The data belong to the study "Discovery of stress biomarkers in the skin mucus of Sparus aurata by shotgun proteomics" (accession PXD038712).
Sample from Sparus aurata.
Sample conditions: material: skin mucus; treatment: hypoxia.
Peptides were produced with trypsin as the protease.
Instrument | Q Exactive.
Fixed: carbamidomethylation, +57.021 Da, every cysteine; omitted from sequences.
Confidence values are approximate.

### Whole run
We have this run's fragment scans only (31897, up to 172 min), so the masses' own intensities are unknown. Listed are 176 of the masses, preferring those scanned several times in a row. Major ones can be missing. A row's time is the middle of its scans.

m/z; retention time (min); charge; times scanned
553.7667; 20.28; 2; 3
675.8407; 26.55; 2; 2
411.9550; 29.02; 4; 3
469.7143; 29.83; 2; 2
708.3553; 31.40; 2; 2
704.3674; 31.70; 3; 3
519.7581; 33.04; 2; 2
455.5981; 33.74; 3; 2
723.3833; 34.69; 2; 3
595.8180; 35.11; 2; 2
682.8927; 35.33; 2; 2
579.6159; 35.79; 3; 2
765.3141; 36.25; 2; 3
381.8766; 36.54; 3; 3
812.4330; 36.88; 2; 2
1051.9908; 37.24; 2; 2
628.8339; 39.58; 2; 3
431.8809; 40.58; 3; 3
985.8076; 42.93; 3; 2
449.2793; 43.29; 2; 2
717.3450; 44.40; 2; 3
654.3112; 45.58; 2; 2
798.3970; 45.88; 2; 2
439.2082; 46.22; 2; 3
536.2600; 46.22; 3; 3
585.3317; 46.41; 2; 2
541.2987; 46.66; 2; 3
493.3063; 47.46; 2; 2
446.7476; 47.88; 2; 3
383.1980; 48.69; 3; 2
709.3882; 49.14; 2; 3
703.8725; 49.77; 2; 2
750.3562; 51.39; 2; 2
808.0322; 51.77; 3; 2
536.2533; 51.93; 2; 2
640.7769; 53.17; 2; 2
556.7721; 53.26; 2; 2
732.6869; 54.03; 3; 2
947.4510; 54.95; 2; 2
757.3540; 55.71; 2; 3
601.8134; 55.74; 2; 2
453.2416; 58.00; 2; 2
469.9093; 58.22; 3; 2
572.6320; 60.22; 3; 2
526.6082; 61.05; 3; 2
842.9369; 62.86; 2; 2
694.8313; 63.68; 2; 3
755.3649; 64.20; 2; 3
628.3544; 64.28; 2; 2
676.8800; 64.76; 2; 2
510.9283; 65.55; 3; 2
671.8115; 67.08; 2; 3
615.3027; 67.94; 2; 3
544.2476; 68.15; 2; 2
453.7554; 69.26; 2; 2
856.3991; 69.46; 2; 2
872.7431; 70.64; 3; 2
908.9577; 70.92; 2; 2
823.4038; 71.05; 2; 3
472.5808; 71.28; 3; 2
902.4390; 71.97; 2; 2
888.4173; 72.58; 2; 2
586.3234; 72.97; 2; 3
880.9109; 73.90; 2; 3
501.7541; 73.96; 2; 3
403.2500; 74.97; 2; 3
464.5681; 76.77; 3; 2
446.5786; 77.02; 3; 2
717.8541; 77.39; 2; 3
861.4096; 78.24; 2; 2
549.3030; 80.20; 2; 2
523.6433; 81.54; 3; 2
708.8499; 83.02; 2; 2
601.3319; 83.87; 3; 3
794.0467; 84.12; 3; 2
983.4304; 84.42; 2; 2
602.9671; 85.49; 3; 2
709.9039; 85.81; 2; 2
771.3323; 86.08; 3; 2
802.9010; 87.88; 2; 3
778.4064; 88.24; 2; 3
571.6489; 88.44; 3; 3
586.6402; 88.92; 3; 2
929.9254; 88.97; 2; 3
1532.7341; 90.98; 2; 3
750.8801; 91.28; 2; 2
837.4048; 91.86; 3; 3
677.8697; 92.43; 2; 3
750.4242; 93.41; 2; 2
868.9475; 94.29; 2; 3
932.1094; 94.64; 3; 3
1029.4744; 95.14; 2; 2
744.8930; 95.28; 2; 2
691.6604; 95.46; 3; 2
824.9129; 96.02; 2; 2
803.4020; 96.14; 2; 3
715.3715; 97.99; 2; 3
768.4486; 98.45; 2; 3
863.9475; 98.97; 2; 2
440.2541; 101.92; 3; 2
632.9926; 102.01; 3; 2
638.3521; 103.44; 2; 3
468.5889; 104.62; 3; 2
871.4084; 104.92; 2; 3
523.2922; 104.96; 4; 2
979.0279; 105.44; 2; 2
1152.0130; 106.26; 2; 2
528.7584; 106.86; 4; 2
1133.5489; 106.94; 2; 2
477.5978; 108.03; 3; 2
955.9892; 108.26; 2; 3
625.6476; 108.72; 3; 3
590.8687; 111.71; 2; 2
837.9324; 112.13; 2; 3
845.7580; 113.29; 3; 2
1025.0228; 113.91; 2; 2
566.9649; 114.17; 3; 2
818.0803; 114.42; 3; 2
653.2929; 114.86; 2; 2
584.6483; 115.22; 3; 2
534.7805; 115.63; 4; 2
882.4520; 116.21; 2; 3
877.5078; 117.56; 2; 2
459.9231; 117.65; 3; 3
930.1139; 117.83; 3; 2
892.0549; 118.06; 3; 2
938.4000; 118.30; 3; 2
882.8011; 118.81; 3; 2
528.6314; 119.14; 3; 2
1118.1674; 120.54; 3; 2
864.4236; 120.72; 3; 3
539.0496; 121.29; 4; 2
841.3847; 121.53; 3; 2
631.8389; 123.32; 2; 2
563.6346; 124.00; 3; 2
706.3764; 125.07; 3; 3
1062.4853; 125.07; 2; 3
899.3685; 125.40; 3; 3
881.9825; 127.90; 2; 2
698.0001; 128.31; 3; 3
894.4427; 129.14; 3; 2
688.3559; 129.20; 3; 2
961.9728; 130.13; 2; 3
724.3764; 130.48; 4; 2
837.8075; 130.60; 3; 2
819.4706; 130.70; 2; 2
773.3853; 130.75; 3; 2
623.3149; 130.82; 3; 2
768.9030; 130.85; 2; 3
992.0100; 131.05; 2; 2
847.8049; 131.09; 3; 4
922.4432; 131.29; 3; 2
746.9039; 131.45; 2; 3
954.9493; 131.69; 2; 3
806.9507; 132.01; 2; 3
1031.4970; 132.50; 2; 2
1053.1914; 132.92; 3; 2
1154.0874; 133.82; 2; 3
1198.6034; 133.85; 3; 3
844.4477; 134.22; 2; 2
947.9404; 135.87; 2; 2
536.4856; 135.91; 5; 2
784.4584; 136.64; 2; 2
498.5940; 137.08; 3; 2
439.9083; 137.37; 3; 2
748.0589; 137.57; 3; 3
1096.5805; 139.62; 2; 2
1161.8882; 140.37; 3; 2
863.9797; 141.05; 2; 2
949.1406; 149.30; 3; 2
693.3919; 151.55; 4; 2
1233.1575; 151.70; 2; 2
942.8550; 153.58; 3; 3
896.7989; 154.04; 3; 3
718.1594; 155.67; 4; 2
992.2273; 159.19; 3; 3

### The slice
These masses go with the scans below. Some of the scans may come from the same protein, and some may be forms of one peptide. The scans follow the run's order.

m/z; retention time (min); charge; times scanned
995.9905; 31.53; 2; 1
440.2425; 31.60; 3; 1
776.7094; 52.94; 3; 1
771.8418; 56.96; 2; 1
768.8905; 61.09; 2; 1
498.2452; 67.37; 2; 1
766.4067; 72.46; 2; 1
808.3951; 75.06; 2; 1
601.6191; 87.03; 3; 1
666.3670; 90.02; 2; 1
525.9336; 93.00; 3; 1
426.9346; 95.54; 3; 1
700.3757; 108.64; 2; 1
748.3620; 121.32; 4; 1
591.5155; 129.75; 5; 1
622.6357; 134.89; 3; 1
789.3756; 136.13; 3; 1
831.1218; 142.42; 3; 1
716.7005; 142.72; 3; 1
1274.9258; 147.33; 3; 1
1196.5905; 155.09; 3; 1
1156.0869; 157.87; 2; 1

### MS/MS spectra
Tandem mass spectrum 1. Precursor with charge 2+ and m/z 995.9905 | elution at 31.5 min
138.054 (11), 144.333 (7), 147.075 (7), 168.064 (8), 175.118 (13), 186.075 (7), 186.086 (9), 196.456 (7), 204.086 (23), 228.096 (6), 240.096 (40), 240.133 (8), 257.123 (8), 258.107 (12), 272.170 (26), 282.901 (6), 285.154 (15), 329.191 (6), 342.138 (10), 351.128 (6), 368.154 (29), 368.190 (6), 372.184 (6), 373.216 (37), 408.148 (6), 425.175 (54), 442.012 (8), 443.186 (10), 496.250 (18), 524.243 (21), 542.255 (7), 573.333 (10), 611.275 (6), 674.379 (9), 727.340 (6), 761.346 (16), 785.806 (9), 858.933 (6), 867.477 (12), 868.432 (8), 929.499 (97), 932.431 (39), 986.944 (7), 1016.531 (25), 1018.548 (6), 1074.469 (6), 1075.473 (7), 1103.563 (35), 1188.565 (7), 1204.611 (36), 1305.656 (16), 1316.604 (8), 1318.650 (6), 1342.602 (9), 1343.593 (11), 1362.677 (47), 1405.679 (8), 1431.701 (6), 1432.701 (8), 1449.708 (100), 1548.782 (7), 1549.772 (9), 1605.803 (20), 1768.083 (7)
Assignments:
mz,ion
175.118,y1+
272.170,y2+
373.216,y3+
573.333,y5+
674.379,y6+
929.499,y9+
1016.531,y10+
1103.563,y11+
1204.611,y12+
1305.656,y13+
1362.677,y14+
1449.708,y15+
1548.782,y16+
1605.803,y17+
258.107,b2+
443.186,b4+
542.255,b5+
1431.701,y15-H2O+
240.096,b2-H2O+
368.154,b3-H2O+
425.175,b4-H2O+
524.243,b5-H2O+
611.275,b6-H2O+
186.086,internal QG
257.123,internal QQ
285.154,internal QGV
372.184,internal QGVS
1432.701,y15-H2O+ iso1
1549.772,y16+ iso1
First choice: EQQGVSGTTSSPGTTTVTPR
Chance of being right: 99%
Next best: none in contention
Protein: Poly [ADP-ribose] polymerase (LOC115590463, A0A671W2U7)

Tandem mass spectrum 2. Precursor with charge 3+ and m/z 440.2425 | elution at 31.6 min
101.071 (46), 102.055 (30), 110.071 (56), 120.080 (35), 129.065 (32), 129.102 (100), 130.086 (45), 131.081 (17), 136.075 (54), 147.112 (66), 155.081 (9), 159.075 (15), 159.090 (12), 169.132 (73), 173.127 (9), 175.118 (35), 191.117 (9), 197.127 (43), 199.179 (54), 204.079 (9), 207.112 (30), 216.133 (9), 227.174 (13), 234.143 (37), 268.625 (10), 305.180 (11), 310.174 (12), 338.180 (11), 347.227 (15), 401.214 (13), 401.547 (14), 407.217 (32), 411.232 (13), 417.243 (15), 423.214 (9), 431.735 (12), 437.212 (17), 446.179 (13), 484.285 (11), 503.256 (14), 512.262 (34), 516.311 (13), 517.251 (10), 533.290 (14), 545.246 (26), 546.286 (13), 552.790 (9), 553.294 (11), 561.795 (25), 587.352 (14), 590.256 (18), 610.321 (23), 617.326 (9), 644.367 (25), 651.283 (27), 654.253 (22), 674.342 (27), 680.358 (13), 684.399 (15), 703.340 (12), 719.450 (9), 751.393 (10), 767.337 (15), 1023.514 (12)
Assignments:
mz,ion
147.112,y1+
234.143,y2+
347.227,y3+
484.285,y4+
684.399,y6+
411.232,y7++
1023.514,y9+
512.262,y9++
561.795,y10++
610.321,y11++
407.217,y11+++
197.127,b2+
129.102,y1-H2O+
130.086,y1-NH3+
216.133,y2-H2O+
503.256,y9-H2O++
552.790,y10-H2O++
169.132,a2+
338.180,internal HSL
110.071,immonium H
553.294,y10-H2O++ iso1
First choice: VPVSDHSLHLSK
Chance of being right: 99%
Next best: none in contention
Protein: thioredoxin-dependent peroxiredoxin (PRDX4, A0A671TQ81)

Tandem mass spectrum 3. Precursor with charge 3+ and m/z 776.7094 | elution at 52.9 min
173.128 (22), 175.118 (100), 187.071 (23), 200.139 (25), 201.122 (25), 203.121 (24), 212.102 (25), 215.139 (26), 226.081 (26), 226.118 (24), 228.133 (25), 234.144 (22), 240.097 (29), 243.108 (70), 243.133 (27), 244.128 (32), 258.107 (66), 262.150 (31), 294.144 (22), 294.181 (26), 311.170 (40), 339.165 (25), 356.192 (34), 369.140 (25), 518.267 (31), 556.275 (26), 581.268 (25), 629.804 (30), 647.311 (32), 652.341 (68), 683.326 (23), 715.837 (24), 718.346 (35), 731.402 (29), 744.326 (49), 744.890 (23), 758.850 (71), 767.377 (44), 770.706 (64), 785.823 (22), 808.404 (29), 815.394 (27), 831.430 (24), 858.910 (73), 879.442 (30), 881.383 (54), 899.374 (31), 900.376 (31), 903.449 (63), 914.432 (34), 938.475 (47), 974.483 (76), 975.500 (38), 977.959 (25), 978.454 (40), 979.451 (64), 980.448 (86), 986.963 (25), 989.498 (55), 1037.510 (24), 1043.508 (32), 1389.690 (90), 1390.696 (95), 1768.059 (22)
Assignments:
mz,ion
175.118,y1+
262.150,y2+
731.402,y6+
903.449,y8+
974.483,y9+
556.275,y10++
758.850,y15++
815.394,y16++
858.910,y17++
986.963,y19++
243.108,b2+
356.192,b3+
1043.508,b10+
914.432,y18-NH3++
977.959,y19-H2O++
978.454,y19-NH3++
226.081,b2-NH3+
339.165,b3-NH3+
770.706,prec-H2O+++
First choice: QNIQQSLSGSSSHAGDQELVSR
Chance of being right: 99%
Next best: none in contention
Protein: Eukaryotic translation elongation factor 1 delta a (guanine nucleotide exchange protein) (eef1da, A0A671VHR5)

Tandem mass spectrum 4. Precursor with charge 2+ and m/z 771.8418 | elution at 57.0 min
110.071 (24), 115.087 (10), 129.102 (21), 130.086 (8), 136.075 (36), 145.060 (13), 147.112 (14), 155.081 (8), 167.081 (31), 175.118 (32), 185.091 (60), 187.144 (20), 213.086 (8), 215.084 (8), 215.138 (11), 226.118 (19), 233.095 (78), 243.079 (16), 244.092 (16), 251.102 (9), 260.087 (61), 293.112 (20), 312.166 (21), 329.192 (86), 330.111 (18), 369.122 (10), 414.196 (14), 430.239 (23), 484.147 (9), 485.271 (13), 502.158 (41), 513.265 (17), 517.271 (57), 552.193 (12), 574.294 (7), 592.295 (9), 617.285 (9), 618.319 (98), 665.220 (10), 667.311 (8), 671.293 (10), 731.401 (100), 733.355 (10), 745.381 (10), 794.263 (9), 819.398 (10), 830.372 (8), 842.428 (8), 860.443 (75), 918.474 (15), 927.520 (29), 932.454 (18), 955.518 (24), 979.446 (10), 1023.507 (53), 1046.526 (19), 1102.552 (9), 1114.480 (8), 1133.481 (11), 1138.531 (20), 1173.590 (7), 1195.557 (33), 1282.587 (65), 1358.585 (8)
Assignments:
mz,ion
175.118,y1+
329.192,y3+
430.239,y4+
517.271,y5+
618.319,y6+
731.401,y7+
860.443,y8+
1023.507,y9+
1138.531,y10+
1195.557,y11+
1282.587,y12+
312.166,y3-NH3+
842.428,y8-H2O+
243.079,b2-H2O+
330.111,b3-H2O+
502.158,b5-H2O+
665.220,b6-H2O+
794.263,b7-H2O+
233.095,a2+
145.060,internal SG
155.081,internal PG
187.144,internal LT-CO
215.138,internal LT
260.087,internal SGD
293.112,internal YE
136.075,immonium Y
First choice: EMSGDYELTSTPGR
Chance of being right: 99%
Next best: none in contention
Protein: Protein AMBP (LOC115593154, A0A671WGZ9)

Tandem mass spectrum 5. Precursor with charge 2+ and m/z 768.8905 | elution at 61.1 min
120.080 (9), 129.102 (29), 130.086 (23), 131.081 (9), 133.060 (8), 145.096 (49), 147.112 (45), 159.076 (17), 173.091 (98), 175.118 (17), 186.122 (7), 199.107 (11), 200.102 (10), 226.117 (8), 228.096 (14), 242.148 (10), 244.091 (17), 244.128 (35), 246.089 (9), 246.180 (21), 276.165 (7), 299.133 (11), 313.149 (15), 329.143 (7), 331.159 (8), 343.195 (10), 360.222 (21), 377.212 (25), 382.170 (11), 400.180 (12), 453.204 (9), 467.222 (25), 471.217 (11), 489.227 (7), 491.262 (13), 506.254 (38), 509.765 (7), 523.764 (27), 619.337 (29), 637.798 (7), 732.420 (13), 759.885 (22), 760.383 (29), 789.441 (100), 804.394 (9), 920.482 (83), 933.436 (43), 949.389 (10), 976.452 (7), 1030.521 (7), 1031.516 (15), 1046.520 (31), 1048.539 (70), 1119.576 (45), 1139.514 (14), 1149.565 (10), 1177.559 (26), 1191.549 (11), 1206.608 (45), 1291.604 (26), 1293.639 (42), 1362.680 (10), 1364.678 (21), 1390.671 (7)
Assignments:
mz,ion
175.118,y1+
276.165,y2+
377.212,y3+
506.254,y4+
619.337,y5+
732.420,y6+
789.441,y7+
920.482,y8+
1048.539,y9+
1119.576,y10+
1206.608,y11+
1293.639,y12+
1364.678,y13+
173.091,b2+
244.128,b3+
331.159,b4+
489.227,b6+
1031.516,b11+
1030.521,y9-H2O+
226.117,b3-H2O+
313.149,b4-H2O+
400.180,b5-H2O+
471.217,b6-H2O+
145.096,a2+
759.885,prec-H2O++
131.081,internal AS-CO
159.076,internal AS
200.102,internal AQ
760.383,prec-H2O++ iso1
First choice: TAASSAQMGLIETTR
Chance of being right: 99%
Next best: none in contention
Protein: Enoyl CoA hydratase domain containing 2 (ECHDC2, A0A671VB09)

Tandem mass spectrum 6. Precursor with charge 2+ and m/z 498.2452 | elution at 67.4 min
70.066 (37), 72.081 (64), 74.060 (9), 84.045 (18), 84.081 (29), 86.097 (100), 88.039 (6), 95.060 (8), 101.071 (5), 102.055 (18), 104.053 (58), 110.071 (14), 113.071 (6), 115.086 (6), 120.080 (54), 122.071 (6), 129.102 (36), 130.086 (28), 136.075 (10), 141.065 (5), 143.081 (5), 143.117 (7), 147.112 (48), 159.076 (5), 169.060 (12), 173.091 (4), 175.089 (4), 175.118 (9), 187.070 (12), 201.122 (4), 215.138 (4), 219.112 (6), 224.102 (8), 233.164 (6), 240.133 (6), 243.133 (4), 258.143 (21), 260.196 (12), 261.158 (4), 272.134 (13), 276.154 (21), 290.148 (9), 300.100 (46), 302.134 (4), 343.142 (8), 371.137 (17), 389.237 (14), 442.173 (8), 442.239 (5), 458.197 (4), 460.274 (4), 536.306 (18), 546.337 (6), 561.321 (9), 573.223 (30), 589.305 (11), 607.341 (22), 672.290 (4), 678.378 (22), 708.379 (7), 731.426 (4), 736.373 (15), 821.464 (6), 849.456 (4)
Assignments:
mz,ion
147.112,y1+
276.154,y2+
389.237,y3+
536.306,y4+
607.341,y5+
678.378,y6+
187.070,b2+
129.102,y1-H2O+
130.086,y1-NH3+
258.143,y2-H2O+
169.060,b2-H2O+
300.100,b3-H2O+
371.137,b4-H2O+
442.173,b5-H2O+
102.055,a1+
159.076,a2+
115.086,internal AA-CO
143.081,internal AA
215.138,internal IE-CO
219.112,internal AF
233.164,internal FI-CO
243.133,internal IE
261.158,internal FI
290.148,internal AAF
84.045,immonium E-H2O
84.081,immonium K-NH3
86.097,immonium L/I
104.053,immonium M
120.080,immonium F
First choice: EGMAAFIEK
Chance of being right: 99%
Next best: none in contention
Protein: Enoyl CoA hydratase domain containing 2 (ECHDC2, A0A671VB09)

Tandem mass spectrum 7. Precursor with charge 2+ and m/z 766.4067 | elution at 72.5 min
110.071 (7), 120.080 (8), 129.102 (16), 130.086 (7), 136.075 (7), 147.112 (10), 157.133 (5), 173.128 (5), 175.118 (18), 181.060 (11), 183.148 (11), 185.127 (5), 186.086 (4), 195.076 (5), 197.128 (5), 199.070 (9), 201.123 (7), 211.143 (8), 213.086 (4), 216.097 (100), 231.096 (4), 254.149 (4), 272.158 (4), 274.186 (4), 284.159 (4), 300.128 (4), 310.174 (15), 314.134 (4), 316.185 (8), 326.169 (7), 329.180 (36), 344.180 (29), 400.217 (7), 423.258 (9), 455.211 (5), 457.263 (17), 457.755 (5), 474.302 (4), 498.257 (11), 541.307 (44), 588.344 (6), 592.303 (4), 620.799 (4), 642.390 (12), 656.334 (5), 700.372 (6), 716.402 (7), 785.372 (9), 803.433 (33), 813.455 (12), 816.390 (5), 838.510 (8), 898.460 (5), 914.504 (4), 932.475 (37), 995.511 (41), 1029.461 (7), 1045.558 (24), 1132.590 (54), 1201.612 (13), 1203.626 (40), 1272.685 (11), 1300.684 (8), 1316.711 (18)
Assignments:
mz,ion
175.118,y1+
274.186,y2+
474.302,y4+
588.344,y5+
716.402,y6+
803.433,y7+
932.475,y8+
1045.558,y9+
1132.590,y10+
1203.626,y11+
1316.711,y12+
216.097,b2+
329.180,b3+
400.217,b4+
199.070,b2-NH3+
157.133,internal LA-CO
173.128,internal SL-CO
185.127,internal LA
201.123,internal SL
254.149,internal LAS-H2O
272.158,internal LAS
First choice: SQLASLESQNSLVR
Chance of being right: 99%
Next best: none in contention
Protein: TATA element modulatory factor 1 (TMF1, A0A671V7W7)

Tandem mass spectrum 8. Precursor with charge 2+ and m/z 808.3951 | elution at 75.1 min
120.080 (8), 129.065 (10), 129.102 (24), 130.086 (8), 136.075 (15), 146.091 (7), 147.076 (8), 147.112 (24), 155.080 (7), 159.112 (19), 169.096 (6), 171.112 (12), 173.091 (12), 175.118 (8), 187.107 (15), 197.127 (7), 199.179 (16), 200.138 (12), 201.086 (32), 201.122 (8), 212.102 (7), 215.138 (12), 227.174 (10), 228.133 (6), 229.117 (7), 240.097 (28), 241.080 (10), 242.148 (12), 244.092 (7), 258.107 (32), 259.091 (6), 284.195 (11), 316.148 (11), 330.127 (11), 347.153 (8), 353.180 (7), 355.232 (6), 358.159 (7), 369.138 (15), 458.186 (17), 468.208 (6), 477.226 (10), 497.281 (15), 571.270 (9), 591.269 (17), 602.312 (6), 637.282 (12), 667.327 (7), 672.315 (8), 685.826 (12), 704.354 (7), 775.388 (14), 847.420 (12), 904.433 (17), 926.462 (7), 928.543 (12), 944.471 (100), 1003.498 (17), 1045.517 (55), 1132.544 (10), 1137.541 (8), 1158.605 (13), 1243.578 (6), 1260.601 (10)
Assignments:
mz,ion
147.112,y1+
637.282,y5+
847.420,y7+
944.471,y8+
1045.517,y9+
1158.605,y10+
201.086,b2+
330.127,b3+
458.186,b4+
571.270,b5+
672.315,b6+
129.102,y1-H2O+
130.086,y1-NH3+
926.462,y8-H2O+
173.091,a2+
667.327,internal PPITEE
First choice: AEEQITPPITEEMK
Chance of being right: 99%
Next best: none in contention
Protein: TATA element modulatory factor 1 (TMF1, A0A671V7W7)
Probable second peptide in the scan: LLQQEVEAINGSADK (2+, m/z 807.92): b2+ 227.174, b3+ 355.232, y5+ 477.226, y6+ 591.269, y7+ 704.354, y8+ 775.388, y9+ 904.433, y10+ 1003.498, y11+ 1132.544, y12+ 1260.601

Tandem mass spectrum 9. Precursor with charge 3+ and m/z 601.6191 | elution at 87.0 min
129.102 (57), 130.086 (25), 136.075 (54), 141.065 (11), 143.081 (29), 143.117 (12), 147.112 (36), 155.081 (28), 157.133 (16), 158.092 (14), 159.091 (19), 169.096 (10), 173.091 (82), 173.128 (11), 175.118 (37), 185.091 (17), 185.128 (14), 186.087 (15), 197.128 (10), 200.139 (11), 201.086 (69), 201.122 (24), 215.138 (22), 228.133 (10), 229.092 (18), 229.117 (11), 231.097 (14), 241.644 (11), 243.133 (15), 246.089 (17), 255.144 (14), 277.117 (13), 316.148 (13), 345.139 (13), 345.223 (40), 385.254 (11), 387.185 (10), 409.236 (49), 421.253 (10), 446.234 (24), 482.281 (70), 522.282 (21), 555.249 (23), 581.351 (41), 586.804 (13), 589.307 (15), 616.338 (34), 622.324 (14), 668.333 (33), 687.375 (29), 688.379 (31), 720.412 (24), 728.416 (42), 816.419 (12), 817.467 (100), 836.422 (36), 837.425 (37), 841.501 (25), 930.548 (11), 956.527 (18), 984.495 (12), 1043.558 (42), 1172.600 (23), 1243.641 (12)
Assignments:
mz,ion
175.118,y1+
345.223,y3+
482.281,y4+
241.644,y4++
581.351,y5+
728.416,y6+
841.501,y7+
421.253,y7++
956.527,y8+
1043.558,y9+
522.282,y9++
1172.600,y10+
586.804,y10++
1243.641,y11+
622.324,y11++
201.086,b2+
158.092,y1-NH3+
173.091,a2+
316.148,internal SDL
First choice: AEMNNAESDLFVHGLR
Chance of being right: 99%
Next best: none in contention
Protein: Enoyl CoA hydratase domain containing 2 (ECHDC2, A0A671VB09)

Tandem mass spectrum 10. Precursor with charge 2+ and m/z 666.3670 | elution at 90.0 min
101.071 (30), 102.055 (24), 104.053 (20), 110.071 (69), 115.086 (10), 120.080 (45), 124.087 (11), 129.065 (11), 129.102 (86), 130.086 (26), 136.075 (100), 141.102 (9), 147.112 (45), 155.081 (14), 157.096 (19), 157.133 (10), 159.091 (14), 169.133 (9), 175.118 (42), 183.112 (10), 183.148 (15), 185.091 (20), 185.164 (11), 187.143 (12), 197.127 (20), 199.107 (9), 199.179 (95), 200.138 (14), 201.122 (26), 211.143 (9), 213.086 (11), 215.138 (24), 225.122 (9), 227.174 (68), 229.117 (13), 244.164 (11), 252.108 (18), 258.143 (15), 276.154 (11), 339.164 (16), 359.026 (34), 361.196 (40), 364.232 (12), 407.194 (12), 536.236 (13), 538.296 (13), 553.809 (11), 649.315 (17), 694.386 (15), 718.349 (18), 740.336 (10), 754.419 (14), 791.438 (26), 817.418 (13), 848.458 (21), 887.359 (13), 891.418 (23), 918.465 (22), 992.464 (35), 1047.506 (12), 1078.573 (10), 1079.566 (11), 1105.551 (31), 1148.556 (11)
Assignments:
mz,ion
147.112,y1+
276.154,y2+
407.194,y3+
536.236,y4+
649.315,y5+
891.418,y7+
992.464,y8+
1105.551,y9+
227.174,b2+
129.102,y1-H2O+
130.086,y1-NH3+
258.143,y2-H2O+
199.179,a2+
101.071,immonium Q
102.055,immonium E
104.053,immonium M
First choice: LLLTNQLEMEK
Chance of being right: 99%
Next best: none in contention
Protein: TATA element modulatory factor 1 (TMF1, A0A671V7W7)

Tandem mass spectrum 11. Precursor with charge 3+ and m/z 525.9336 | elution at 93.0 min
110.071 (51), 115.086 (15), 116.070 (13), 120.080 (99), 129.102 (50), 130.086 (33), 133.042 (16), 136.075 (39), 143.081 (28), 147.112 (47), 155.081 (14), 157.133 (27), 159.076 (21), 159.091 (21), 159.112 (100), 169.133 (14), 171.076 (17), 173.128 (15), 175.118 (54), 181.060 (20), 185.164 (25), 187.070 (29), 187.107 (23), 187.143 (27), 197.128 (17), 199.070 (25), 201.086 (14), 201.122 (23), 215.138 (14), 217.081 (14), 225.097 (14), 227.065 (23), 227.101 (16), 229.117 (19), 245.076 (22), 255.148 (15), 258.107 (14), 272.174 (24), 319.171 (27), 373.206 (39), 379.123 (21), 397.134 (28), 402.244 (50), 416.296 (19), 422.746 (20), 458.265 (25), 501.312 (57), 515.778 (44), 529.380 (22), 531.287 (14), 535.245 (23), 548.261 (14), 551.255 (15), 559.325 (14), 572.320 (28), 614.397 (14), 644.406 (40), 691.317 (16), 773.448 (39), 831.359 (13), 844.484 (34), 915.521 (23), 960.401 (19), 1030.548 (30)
Assignments:
mz,ion
147.112,y1+
416.296,y3+
529.380,y4+
644.406,y5+
773.448,y6+
844.484,y7+
422.746,y7++
915.521,y8+
458.265,y8++
1030.548,y9+
515.778,y9++
572.320,y10++
245.076,b2+
129.102,y1-H2O+
130.086,y1-NH3+
227.065,b2-H2O+
217.081,a2+
258.107,internal DAA
First choice: EDSTLDAAEDILRK
Chance of being right: 99%
Next best: none in contention
Protein: Kynurenine--oxoglutarate transaminase 3 (KYAT1, A0A671W3U3)

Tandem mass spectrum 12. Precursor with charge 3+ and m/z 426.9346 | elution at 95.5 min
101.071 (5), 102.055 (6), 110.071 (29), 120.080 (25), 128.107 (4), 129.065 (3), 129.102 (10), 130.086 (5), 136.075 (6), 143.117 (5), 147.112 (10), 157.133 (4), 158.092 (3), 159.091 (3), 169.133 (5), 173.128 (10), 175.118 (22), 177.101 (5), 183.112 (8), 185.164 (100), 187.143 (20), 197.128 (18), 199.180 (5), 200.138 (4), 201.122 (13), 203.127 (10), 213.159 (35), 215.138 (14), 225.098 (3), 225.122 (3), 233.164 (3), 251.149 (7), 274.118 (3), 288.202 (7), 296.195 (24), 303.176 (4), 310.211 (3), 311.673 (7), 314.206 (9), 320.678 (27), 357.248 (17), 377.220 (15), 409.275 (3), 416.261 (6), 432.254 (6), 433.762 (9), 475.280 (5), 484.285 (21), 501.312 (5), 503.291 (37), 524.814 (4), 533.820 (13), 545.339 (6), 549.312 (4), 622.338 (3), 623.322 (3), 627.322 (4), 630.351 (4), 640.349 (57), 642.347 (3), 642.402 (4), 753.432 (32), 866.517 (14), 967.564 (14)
Assignments:
mz,ion
175.118,y1+
303.176,y2+
416.261,y3+
503.291,y4+
640.349,y5+
320.678,y5++
753.432,y6+
377.220,y6++
866.517,y7+
433.762,y7++
967.564,y8+
484.285,y8++
533.820,y9++
213.159,b2+
158.092,y1-NH3+
622.338,y5-H2O+
623.322,y5-NH3+
311.673,y5-H2O++
475.280,y8-H2O++
524.814,y9-H2O++
185.164,a2+
173.128,internal VT-CO
183.112,internal VT-H2O
187.143,internal TL-CO
197.128,internal TL-H2O
201.122,internal VT
215.138,internal TL
225.098,internal HS
251.149,internal LH
296.195,internal LVT-H2O
314.206,internal LVT
101.071,immonium Q
110.071,immonium H
First choice: VLVTLLHSLQR
Chance of being right: 99%
Next best: none in contention
Protein: Acetyl-CoA acetyltransferase 2 (ACAT2, A0A671V261)

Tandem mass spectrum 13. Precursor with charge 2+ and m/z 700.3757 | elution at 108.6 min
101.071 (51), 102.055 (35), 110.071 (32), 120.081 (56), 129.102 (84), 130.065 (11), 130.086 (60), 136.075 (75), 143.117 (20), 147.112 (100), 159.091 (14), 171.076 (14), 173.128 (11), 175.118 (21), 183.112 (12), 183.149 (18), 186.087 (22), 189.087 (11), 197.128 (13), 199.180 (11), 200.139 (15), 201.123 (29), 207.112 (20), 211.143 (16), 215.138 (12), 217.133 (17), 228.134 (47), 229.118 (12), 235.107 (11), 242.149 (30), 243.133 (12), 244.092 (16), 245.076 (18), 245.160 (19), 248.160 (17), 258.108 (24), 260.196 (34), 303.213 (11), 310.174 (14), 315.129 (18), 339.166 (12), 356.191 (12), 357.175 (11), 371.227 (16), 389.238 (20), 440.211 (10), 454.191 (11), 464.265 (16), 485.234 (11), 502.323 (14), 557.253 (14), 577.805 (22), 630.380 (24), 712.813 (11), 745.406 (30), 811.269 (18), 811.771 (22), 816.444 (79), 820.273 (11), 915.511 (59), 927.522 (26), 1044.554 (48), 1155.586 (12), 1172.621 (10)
Assignments:
mz,ion
147.112,y1+
260.196,y2+
389.238,y3+
502.323,y4+
630.380,y5+
745.406,y6+
816.444,y7+
915.511,y8+
1044.554,y9+
1172.621,y10+
228.134,b3+
356.191,b4+
485.234,b5+
129.102,y1-H2O+
130.086,y1-NH3+
371.227,y3-H2O+
1155.586,y10-NH3+
577.805,y10-H2O++
339.166,b4-NH3+
200.139,a3+
315.129,internal ADQ
357.175,internal QEV
101.071,immonium Q
102.055,immonium E
First choice: GGLQEVADQLELK
Chance of being right: 99%
Next best: none in contention
Protein: poly(A)-specific ribonuclease (CNOT8, A0A671TTC9)

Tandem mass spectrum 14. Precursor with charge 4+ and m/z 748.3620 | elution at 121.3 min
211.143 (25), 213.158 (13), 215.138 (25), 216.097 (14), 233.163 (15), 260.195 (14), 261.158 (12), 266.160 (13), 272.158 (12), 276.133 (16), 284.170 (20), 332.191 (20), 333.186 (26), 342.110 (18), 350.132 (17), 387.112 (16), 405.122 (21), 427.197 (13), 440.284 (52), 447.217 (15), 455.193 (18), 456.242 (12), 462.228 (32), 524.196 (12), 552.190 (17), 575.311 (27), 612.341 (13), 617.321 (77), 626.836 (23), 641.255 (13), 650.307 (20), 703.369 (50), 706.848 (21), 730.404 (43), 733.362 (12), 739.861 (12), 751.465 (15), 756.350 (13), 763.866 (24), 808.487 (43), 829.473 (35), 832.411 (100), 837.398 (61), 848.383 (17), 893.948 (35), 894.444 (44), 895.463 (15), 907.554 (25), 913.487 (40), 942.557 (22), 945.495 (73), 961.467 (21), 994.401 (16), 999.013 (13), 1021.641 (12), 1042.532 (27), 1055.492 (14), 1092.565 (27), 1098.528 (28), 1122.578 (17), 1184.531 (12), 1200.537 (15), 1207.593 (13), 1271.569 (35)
Assignments:
mz,ion
284.170,y2+
733.362,y6+
848.383,y7+
961.467,y8+
1098.528,y9+
706.848,y12++
763.866,y13++
837.398,y14++
893.948,y15++
999.013,y17++
994.401,b9+
266.160,y2-H2O+
894.444,y15++ iso1
First choice: ANYSLNTDDPLIFNSNLHLDYNTAHK
Chance of being right: 90%
Next best: none in contention
Protein: Adenosine deaminase (ADA, A0A671UZQ4)

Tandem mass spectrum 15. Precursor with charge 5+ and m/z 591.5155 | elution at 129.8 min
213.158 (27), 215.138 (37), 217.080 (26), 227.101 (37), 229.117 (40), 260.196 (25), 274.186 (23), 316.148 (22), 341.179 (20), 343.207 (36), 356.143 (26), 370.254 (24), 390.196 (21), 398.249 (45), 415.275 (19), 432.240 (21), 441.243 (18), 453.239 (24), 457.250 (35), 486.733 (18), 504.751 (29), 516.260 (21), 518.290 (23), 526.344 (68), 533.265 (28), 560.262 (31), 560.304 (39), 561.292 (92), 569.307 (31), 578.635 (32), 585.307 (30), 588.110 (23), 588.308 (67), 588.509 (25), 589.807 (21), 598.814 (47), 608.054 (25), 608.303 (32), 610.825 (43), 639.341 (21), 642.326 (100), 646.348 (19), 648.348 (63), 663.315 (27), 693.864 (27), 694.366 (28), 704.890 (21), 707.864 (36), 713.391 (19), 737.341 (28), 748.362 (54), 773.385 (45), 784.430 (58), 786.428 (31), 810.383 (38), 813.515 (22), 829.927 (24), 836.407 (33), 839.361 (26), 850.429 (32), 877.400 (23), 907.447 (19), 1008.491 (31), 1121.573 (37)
Assignments:
mz,ion
343.207,y3+
457.250,y4+
585.307,y5+
642.326,y6+
390.196,y7++
836.407,y8+
907.447,y9+
1008.491,y10+
504.751,y10++
1121.573,y11+
561.292,y11++
610.825,y12++
453.239,y13+++
707.864,y14++
773.385,y15++
829.927,y16++
398.249,b4+
526.344,b5+
441.243,b8++
598.814,b11++
648.348,b12++
704.890,b13++
578.635,b16+++
432.240,b8-H2O++
589.807,b11-H2O++
639.341,b12-H2O++
370.254,a4+
588.110,prec-NH3^5
213.158,internal VI
215.138,internal LT
217.080,internal SE
227.101,internal PE
229.117,internal EV
316.148,internal EVS
356.143,internal PEE
588.308,prec-NH3^5 iso1
588.509,prec-NH3^5 iso2
First choice: RAAVKPEEVSEVIMGHVLTAGHGQNPAR
Chance of being right: 99%
Next best: none in contention
Protein: Acetyl-CoA acetyltransferase 2 (ACAT2, A0A671V261)

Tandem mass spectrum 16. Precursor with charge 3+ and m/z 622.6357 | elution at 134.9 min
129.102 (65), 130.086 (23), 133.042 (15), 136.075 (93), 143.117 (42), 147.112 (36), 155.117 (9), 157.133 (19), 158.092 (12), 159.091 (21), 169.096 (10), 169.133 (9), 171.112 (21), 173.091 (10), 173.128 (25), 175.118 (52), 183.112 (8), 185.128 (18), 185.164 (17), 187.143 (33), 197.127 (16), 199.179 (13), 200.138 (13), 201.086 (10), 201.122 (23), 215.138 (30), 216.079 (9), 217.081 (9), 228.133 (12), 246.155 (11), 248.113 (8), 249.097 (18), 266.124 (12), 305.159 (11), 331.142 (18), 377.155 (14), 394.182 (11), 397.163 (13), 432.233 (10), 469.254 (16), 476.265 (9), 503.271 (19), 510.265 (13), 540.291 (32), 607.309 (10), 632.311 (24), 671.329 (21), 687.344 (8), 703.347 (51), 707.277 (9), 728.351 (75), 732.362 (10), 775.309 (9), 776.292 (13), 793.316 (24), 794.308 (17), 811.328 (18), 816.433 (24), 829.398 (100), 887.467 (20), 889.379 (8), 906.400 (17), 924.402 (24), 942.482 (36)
Assignments:
mz,ion
175.118,y1+
469.254,y3+
540.291,y4+
671.329,y5+
728.351,y6+
829.398,y7+
942.482,y8+
266.124,b2+
394.182,b3+
811.328,b8+
158.092,y1-NH3+
305.159,y2-NH3+
248.113,b2-H2O+
249.097,b2-NH3+
377.155,b3-NH3+
707.277,b7-NH3+
793.316,b8-H2O+
794.308,b8-NH3+
397.163,b8-H2O++
906.400,b9-H2O+
First choice: QHQAGSDSLLTGMAFFR
Chance of being right: 99%
Next best: none in contention
Protein: poly(A)-specific ribonuclease (CNOT8, A0A671TTC9)

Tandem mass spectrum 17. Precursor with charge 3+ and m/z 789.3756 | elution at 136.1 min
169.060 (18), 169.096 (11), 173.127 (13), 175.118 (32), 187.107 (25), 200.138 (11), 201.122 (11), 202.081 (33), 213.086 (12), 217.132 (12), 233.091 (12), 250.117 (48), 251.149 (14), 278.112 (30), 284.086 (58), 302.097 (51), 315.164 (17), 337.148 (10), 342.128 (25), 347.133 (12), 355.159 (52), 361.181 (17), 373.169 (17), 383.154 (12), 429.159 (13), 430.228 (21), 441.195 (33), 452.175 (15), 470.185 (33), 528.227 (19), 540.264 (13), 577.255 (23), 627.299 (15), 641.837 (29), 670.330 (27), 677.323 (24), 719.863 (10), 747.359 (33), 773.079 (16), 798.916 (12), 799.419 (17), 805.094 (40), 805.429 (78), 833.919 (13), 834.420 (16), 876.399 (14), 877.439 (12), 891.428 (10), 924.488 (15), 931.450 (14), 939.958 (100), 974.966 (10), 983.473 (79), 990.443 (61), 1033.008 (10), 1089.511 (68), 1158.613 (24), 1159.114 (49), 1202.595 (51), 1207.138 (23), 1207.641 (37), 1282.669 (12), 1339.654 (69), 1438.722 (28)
Assignments:
mz,ion
175.118,y1+
361.181,y3+
577.255,y5+
747.359,y7+
876.399,y8+
990.443,y9+
1089.511,y10+
1202.595,y11+
1339.654,y12+
670.330,y12++
1438.722,y13+
719.863,y13++
833.919,y15++
891.428,y16++
939.958,y17++
983.473,y18++
1033.008,y19++
302.097,b3+
931.450,y17-NH3++
974.966,y18-NH3++
169.060,b2-H2O+
284.086,b3-H2O+
383.154,b4-H2O+
470.185,b5-H2O+
169.096,internal VS-H2O
173.127,internal LS-CO
187.107,internal VS
201.122,internal LS
213.086,internal PD
251.149,internal HL
342.128,internal PDE
429.159,internal SPDE
441.195,internal PDEV
540.264,internal PDEVV
677.323,internal PDEVVH
834.420,y15++ iso1
First choice: EGDVSPDEVVHLVNEGLSEGER
Chance of being right: 99%
Next best: none in contention
Protein: Adenosine deaminase (ADA, A0A671UZQ4)

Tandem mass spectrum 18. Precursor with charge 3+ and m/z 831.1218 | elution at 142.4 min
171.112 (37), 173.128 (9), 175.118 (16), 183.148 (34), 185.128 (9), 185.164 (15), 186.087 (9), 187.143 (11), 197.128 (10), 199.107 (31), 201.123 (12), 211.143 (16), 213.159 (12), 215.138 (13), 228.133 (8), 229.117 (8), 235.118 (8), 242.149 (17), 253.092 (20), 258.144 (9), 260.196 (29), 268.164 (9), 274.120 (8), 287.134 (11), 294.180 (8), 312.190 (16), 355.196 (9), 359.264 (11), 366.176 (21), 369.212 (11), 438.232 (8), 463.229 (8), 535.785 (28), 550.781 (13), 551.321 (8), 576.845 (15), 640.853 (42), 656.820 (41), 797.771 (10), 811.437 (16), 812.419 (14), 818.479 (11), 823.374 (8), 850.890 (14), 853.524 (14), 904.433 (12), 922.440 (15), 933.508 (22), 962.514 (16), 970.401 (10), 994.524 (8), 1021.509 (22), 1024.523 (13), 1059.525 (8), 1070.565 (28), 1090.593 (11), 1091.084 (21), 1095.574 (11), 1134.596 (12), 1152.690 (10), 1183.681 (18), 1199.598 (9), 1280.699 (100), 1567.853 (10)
Assignments:
mz,ion
260.196,y2+
359.264,y3+
818.479,y7+
933.508,y8+
1070.565,y9+
535.785,y9++
1280.699,y11+
640.853,y11++
1567.853,y14+
1090.593,y21++
199.107,b2+
312.190,b3+
369.212,b4+
294.180,b3-H2O+
438.232,b5-H2O+
551.321,b6-H2O+
994.524,b11-NH3+
1095.574,b12-NH3+
171.112,a2+
173.128,internal SL-CO
183.148,internal PI-CO
185.128,internal AL
185.164,internal VI-CO
197.128,internal VP
201.123,internal SL
211.143,internal PI
213.159,internal VI
228.133,internal LN
229.117,internal DL
242.149,internal GAL
253.092,internal HD
258.144,internal IGS
268.164,internal PIG
274.120,internal LC
355.196,internal PIGS
366.176,internal LHD
463.229,internal PLHD
First choice: TPIGSLNGALSTVPLHDLCSVVIK
Chance of being right: 90%
Next best: none in contention
Protein: Acetyl-CoA acetyltransferase 2 (ACAT2, A0A671V261)

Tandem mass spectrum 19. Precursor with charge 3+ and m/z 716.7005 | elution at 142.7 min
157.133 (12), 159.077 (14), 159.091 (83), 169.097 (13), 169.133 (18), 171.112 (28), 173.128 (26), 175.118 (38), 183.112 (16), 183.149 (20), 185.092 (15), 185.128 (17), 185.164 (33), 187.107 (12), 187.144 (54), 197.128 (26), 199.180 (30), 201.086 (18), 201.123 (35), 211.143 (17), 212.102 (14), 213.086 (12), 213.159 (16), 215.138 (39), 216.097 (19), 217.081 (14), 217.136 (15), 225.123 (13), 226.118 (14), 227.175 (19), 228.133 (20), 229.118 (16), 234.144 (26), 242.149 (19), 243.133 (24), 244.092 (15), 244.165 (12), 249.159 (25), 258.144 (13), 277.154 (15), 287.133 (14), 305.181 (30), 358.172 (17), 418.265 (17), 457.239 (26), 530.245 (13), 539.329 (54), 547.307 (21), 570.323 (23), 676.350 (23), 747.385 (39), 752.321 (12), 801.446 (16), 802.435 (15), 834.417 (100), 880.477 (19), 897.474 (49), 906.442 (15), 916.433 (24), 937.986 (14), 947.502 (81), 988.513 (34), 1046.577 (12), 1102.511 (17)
Assignments:
mz,ion
234.144,y2+
305.181,y3+
418.265,y4+
547.307,y5+
676.350,y6+
747.385,y7+
834.417,y8+
947.502,y9+
1046.577,y10+
287.133,b4+
358.172,b5+
457.239,b6+
570.323,b7+
916.433,b11+
1102.511,b12+
201.123,y4-NH3++
212.102,b3-H2O+
216.097,internal ASG
228.133,internal GAV
159.091,immonium W
First choice: AASGAVLSSGDWVLSAEELASK
Chance of being right: 99%
Next best: none in contention
Protein: Kynurenine--oxoglutarate transaminase 3 (KYAT1, A0A671W3U3)

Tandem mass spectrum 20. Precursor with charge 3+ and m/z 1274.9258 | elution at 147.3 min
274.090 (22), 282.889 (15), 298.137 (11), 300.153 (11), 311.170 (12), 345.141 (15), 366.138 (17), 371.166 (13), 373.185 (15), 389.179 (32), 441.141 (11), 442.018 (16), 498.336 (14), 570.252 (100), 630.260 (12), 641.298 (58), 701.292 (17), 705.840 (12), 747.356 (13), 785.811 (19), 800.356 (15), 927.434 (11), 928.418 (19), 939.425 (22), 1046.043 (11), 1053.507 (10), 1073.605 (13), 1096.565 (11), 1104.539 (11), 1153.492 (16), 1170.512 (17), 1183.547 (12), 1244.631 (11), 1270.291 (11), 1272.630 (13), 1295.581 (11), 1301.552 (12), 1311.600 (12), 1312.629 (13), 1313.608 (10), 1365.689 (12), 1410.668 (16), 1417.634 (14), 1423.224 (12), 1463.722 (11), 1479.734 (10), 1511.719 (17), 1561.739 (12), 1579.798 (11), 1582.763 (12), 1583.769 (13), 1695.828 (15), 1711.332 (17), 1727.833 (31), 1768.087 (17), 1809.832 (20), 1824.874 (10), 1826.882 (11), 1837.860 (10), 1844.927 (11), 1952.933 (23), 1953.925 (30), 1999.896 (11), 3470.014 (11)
Assignments: nothing assigned
First choice: no confident match

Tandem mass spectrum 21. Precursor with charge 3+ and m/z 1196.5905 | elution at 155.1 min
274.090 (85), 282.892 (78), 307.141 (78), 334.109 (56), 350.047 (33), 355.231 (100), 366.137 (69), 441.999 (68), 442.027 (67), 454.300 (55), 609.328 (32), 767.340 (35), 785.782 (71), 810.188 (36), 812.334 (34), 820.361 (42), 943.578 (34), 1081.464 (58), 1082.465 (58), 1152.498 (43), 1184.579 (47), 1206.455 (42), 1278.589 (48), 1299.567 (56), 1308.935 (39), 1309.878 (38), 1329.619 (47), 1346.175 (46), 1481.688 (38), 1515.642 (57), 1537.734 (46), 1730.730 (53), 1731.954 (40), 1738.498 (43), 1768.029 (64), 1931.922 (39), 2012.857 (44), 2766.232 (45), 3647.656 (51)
Assignments:
mz,ion
307.141,y2+
820.361,y7+
1081.464,y9+
1152.498,y10+
1299.567,y11+
1515.642,y13+
1730.730,y15+
355.231,b3+
454.300,b4+
1082.465,y9+ iso1
First choice: LQLVFGDITNEITDVVVNTTDFANFQNDGVCK with an M+1 precursor
Chance of being right: 85%
Next best: something unlisted (15%)
Protein: Poly [ADP-ribose] polymerase (LOC115590463, A0A671W2U7)

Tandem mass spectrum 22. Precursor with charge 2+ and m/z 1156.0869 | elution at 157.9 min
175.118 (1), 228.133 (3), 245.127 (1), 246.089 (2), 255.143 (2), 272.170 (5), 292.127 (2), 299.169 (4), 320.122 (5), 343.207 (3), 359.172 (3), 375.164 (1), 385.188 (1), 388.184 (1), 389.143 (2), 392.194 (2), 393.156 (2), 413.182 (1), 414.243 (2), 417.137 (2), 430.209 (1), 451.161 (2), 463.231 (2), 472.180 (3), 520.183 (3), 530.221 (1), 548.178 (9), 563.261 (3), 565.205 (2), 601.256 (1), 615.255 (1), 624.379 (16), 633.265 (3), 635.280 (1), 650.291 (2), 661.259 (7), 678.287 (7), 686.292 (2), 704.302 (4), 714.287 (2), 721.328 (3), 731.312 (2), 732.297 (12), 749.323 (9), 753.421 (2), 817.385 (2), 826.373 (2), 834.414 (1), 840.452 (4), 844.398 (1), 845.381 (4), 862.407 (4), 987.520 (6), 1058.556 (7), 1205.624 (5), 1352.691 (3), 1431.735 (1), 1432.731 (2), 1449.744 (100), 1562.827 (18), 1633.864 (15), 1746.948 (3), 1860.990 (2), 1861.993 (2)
Assignments: nothing assigned
First choice: no reliable match

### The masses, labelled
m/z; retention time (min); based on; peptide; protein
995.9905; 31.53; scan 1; EQQGVSGTTSSPGTTTVTPR; Poly [ADP-ribose] polymerase (A0A671W2U7)
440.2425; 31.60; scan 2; VPVSDHSLHLSK; PRDX4
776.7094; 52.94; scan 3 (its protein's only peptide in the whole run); QNIQQSLSGSSSHAGDQELVSR; eef1da (rests on one peptide)
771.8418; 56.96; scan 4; EMSGDYELTSTPGR; Protein AMBP (A0A671WGZ9)
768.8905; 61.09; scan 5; TAASSAQMGLIETTR; ECHDC2
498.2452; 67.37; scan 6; EGMAAFIEK; ECHDC2
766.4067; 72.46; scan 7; SQLASLESQNSLVR; TMF1
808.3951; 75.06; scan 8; AEEQITPPITEEMK; TMF1
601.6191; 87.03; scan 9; AEMNNAESDLFVHGLR; ECHDC2
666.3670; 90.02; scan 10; LLLTNQLEMEK; TMF1
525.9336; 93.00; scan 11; EDSTLDAAEDILRK; KYAT1
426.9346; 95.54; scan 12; VLVTLLHSLQR; ACAT2
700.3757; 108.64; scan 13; GGLQEVADQLELK; CNOT8
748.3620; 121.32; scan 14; ANYSLNTDDPLIFNSNLHLDYNTAHK; ADA
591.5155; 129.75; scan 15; RAAVKPEEVSEVIMGHVLTAGHGQNPAR; ACAT2
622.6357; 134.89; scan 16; QHQAGSDSLLTGMAFFR; CNOT8
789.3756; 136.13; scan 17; EGDVSPDEVVHLVNEGLSEGER; ADA
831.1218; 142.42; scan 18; TPIGSLNGALSTVPLHDLCSVVIK; ACAT2
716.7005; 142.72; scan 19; AASGAVLSSGDWVLSAEELASK; KYAT1
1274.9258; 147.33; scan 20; unassigned; -
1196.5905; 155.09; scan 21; LQLVFGDITNEITDVVVNTTDFANFQNDGVCK with an M+1 precursor; Poly [ADP-ribose] polymerase (A0A671W2U7)
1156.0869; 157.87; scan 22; unassigned; -

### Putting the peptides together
- Scans 1 and 21: 2 peptides of Poly [ADP-ribose] polymerase (LOC115590463, A0A671W2U7). These scans cover residues 393-412 and 639-670 of its 1261 residues.
- Scans 5, 6 and 9: 3 peptides of Enoyl CoA hydratase domain containing 2 (ECHDC2, A0A671VB09). These scans cover residues 141-156, 192-206 and 317-325 of its 333 residues.
- Scans 7, 8 and 10: 3 peptides of TATA element modulatory factor 1 (TMF1, A0A671V7W7). These scans cover residues 492-505, 894-907 and 957-967 of its 1169 residues.
- Scans 11 and 19: 2 peptides of Kynurenine--oxoglutarate transaminase 3 (KYAT1, A0A671W3U3). These scans cover residues 174-195 and 452-465 of its 470 residues.
- Scans 12, 15 and 18: 3 peptides of Acetyl-CoA acetyltransferase 2 (ACAT2, A0A671V261). These scans cover residues 18-41, 46-73 and 364-374 of its 399 residues.
- Scans 13 and 16: 2 peptides of poly(A)-specific ribonuclease (CNOT8, A0A671TTC9). These scans cover residues 207-219 and 224-240 of its 285 residues.
- Scans 14 and 17: 2 peptides of Adenosine deaminase (ADA, A0A671UZQ4). These scans cover residues 194-215 and 361-386 of its 432 residues.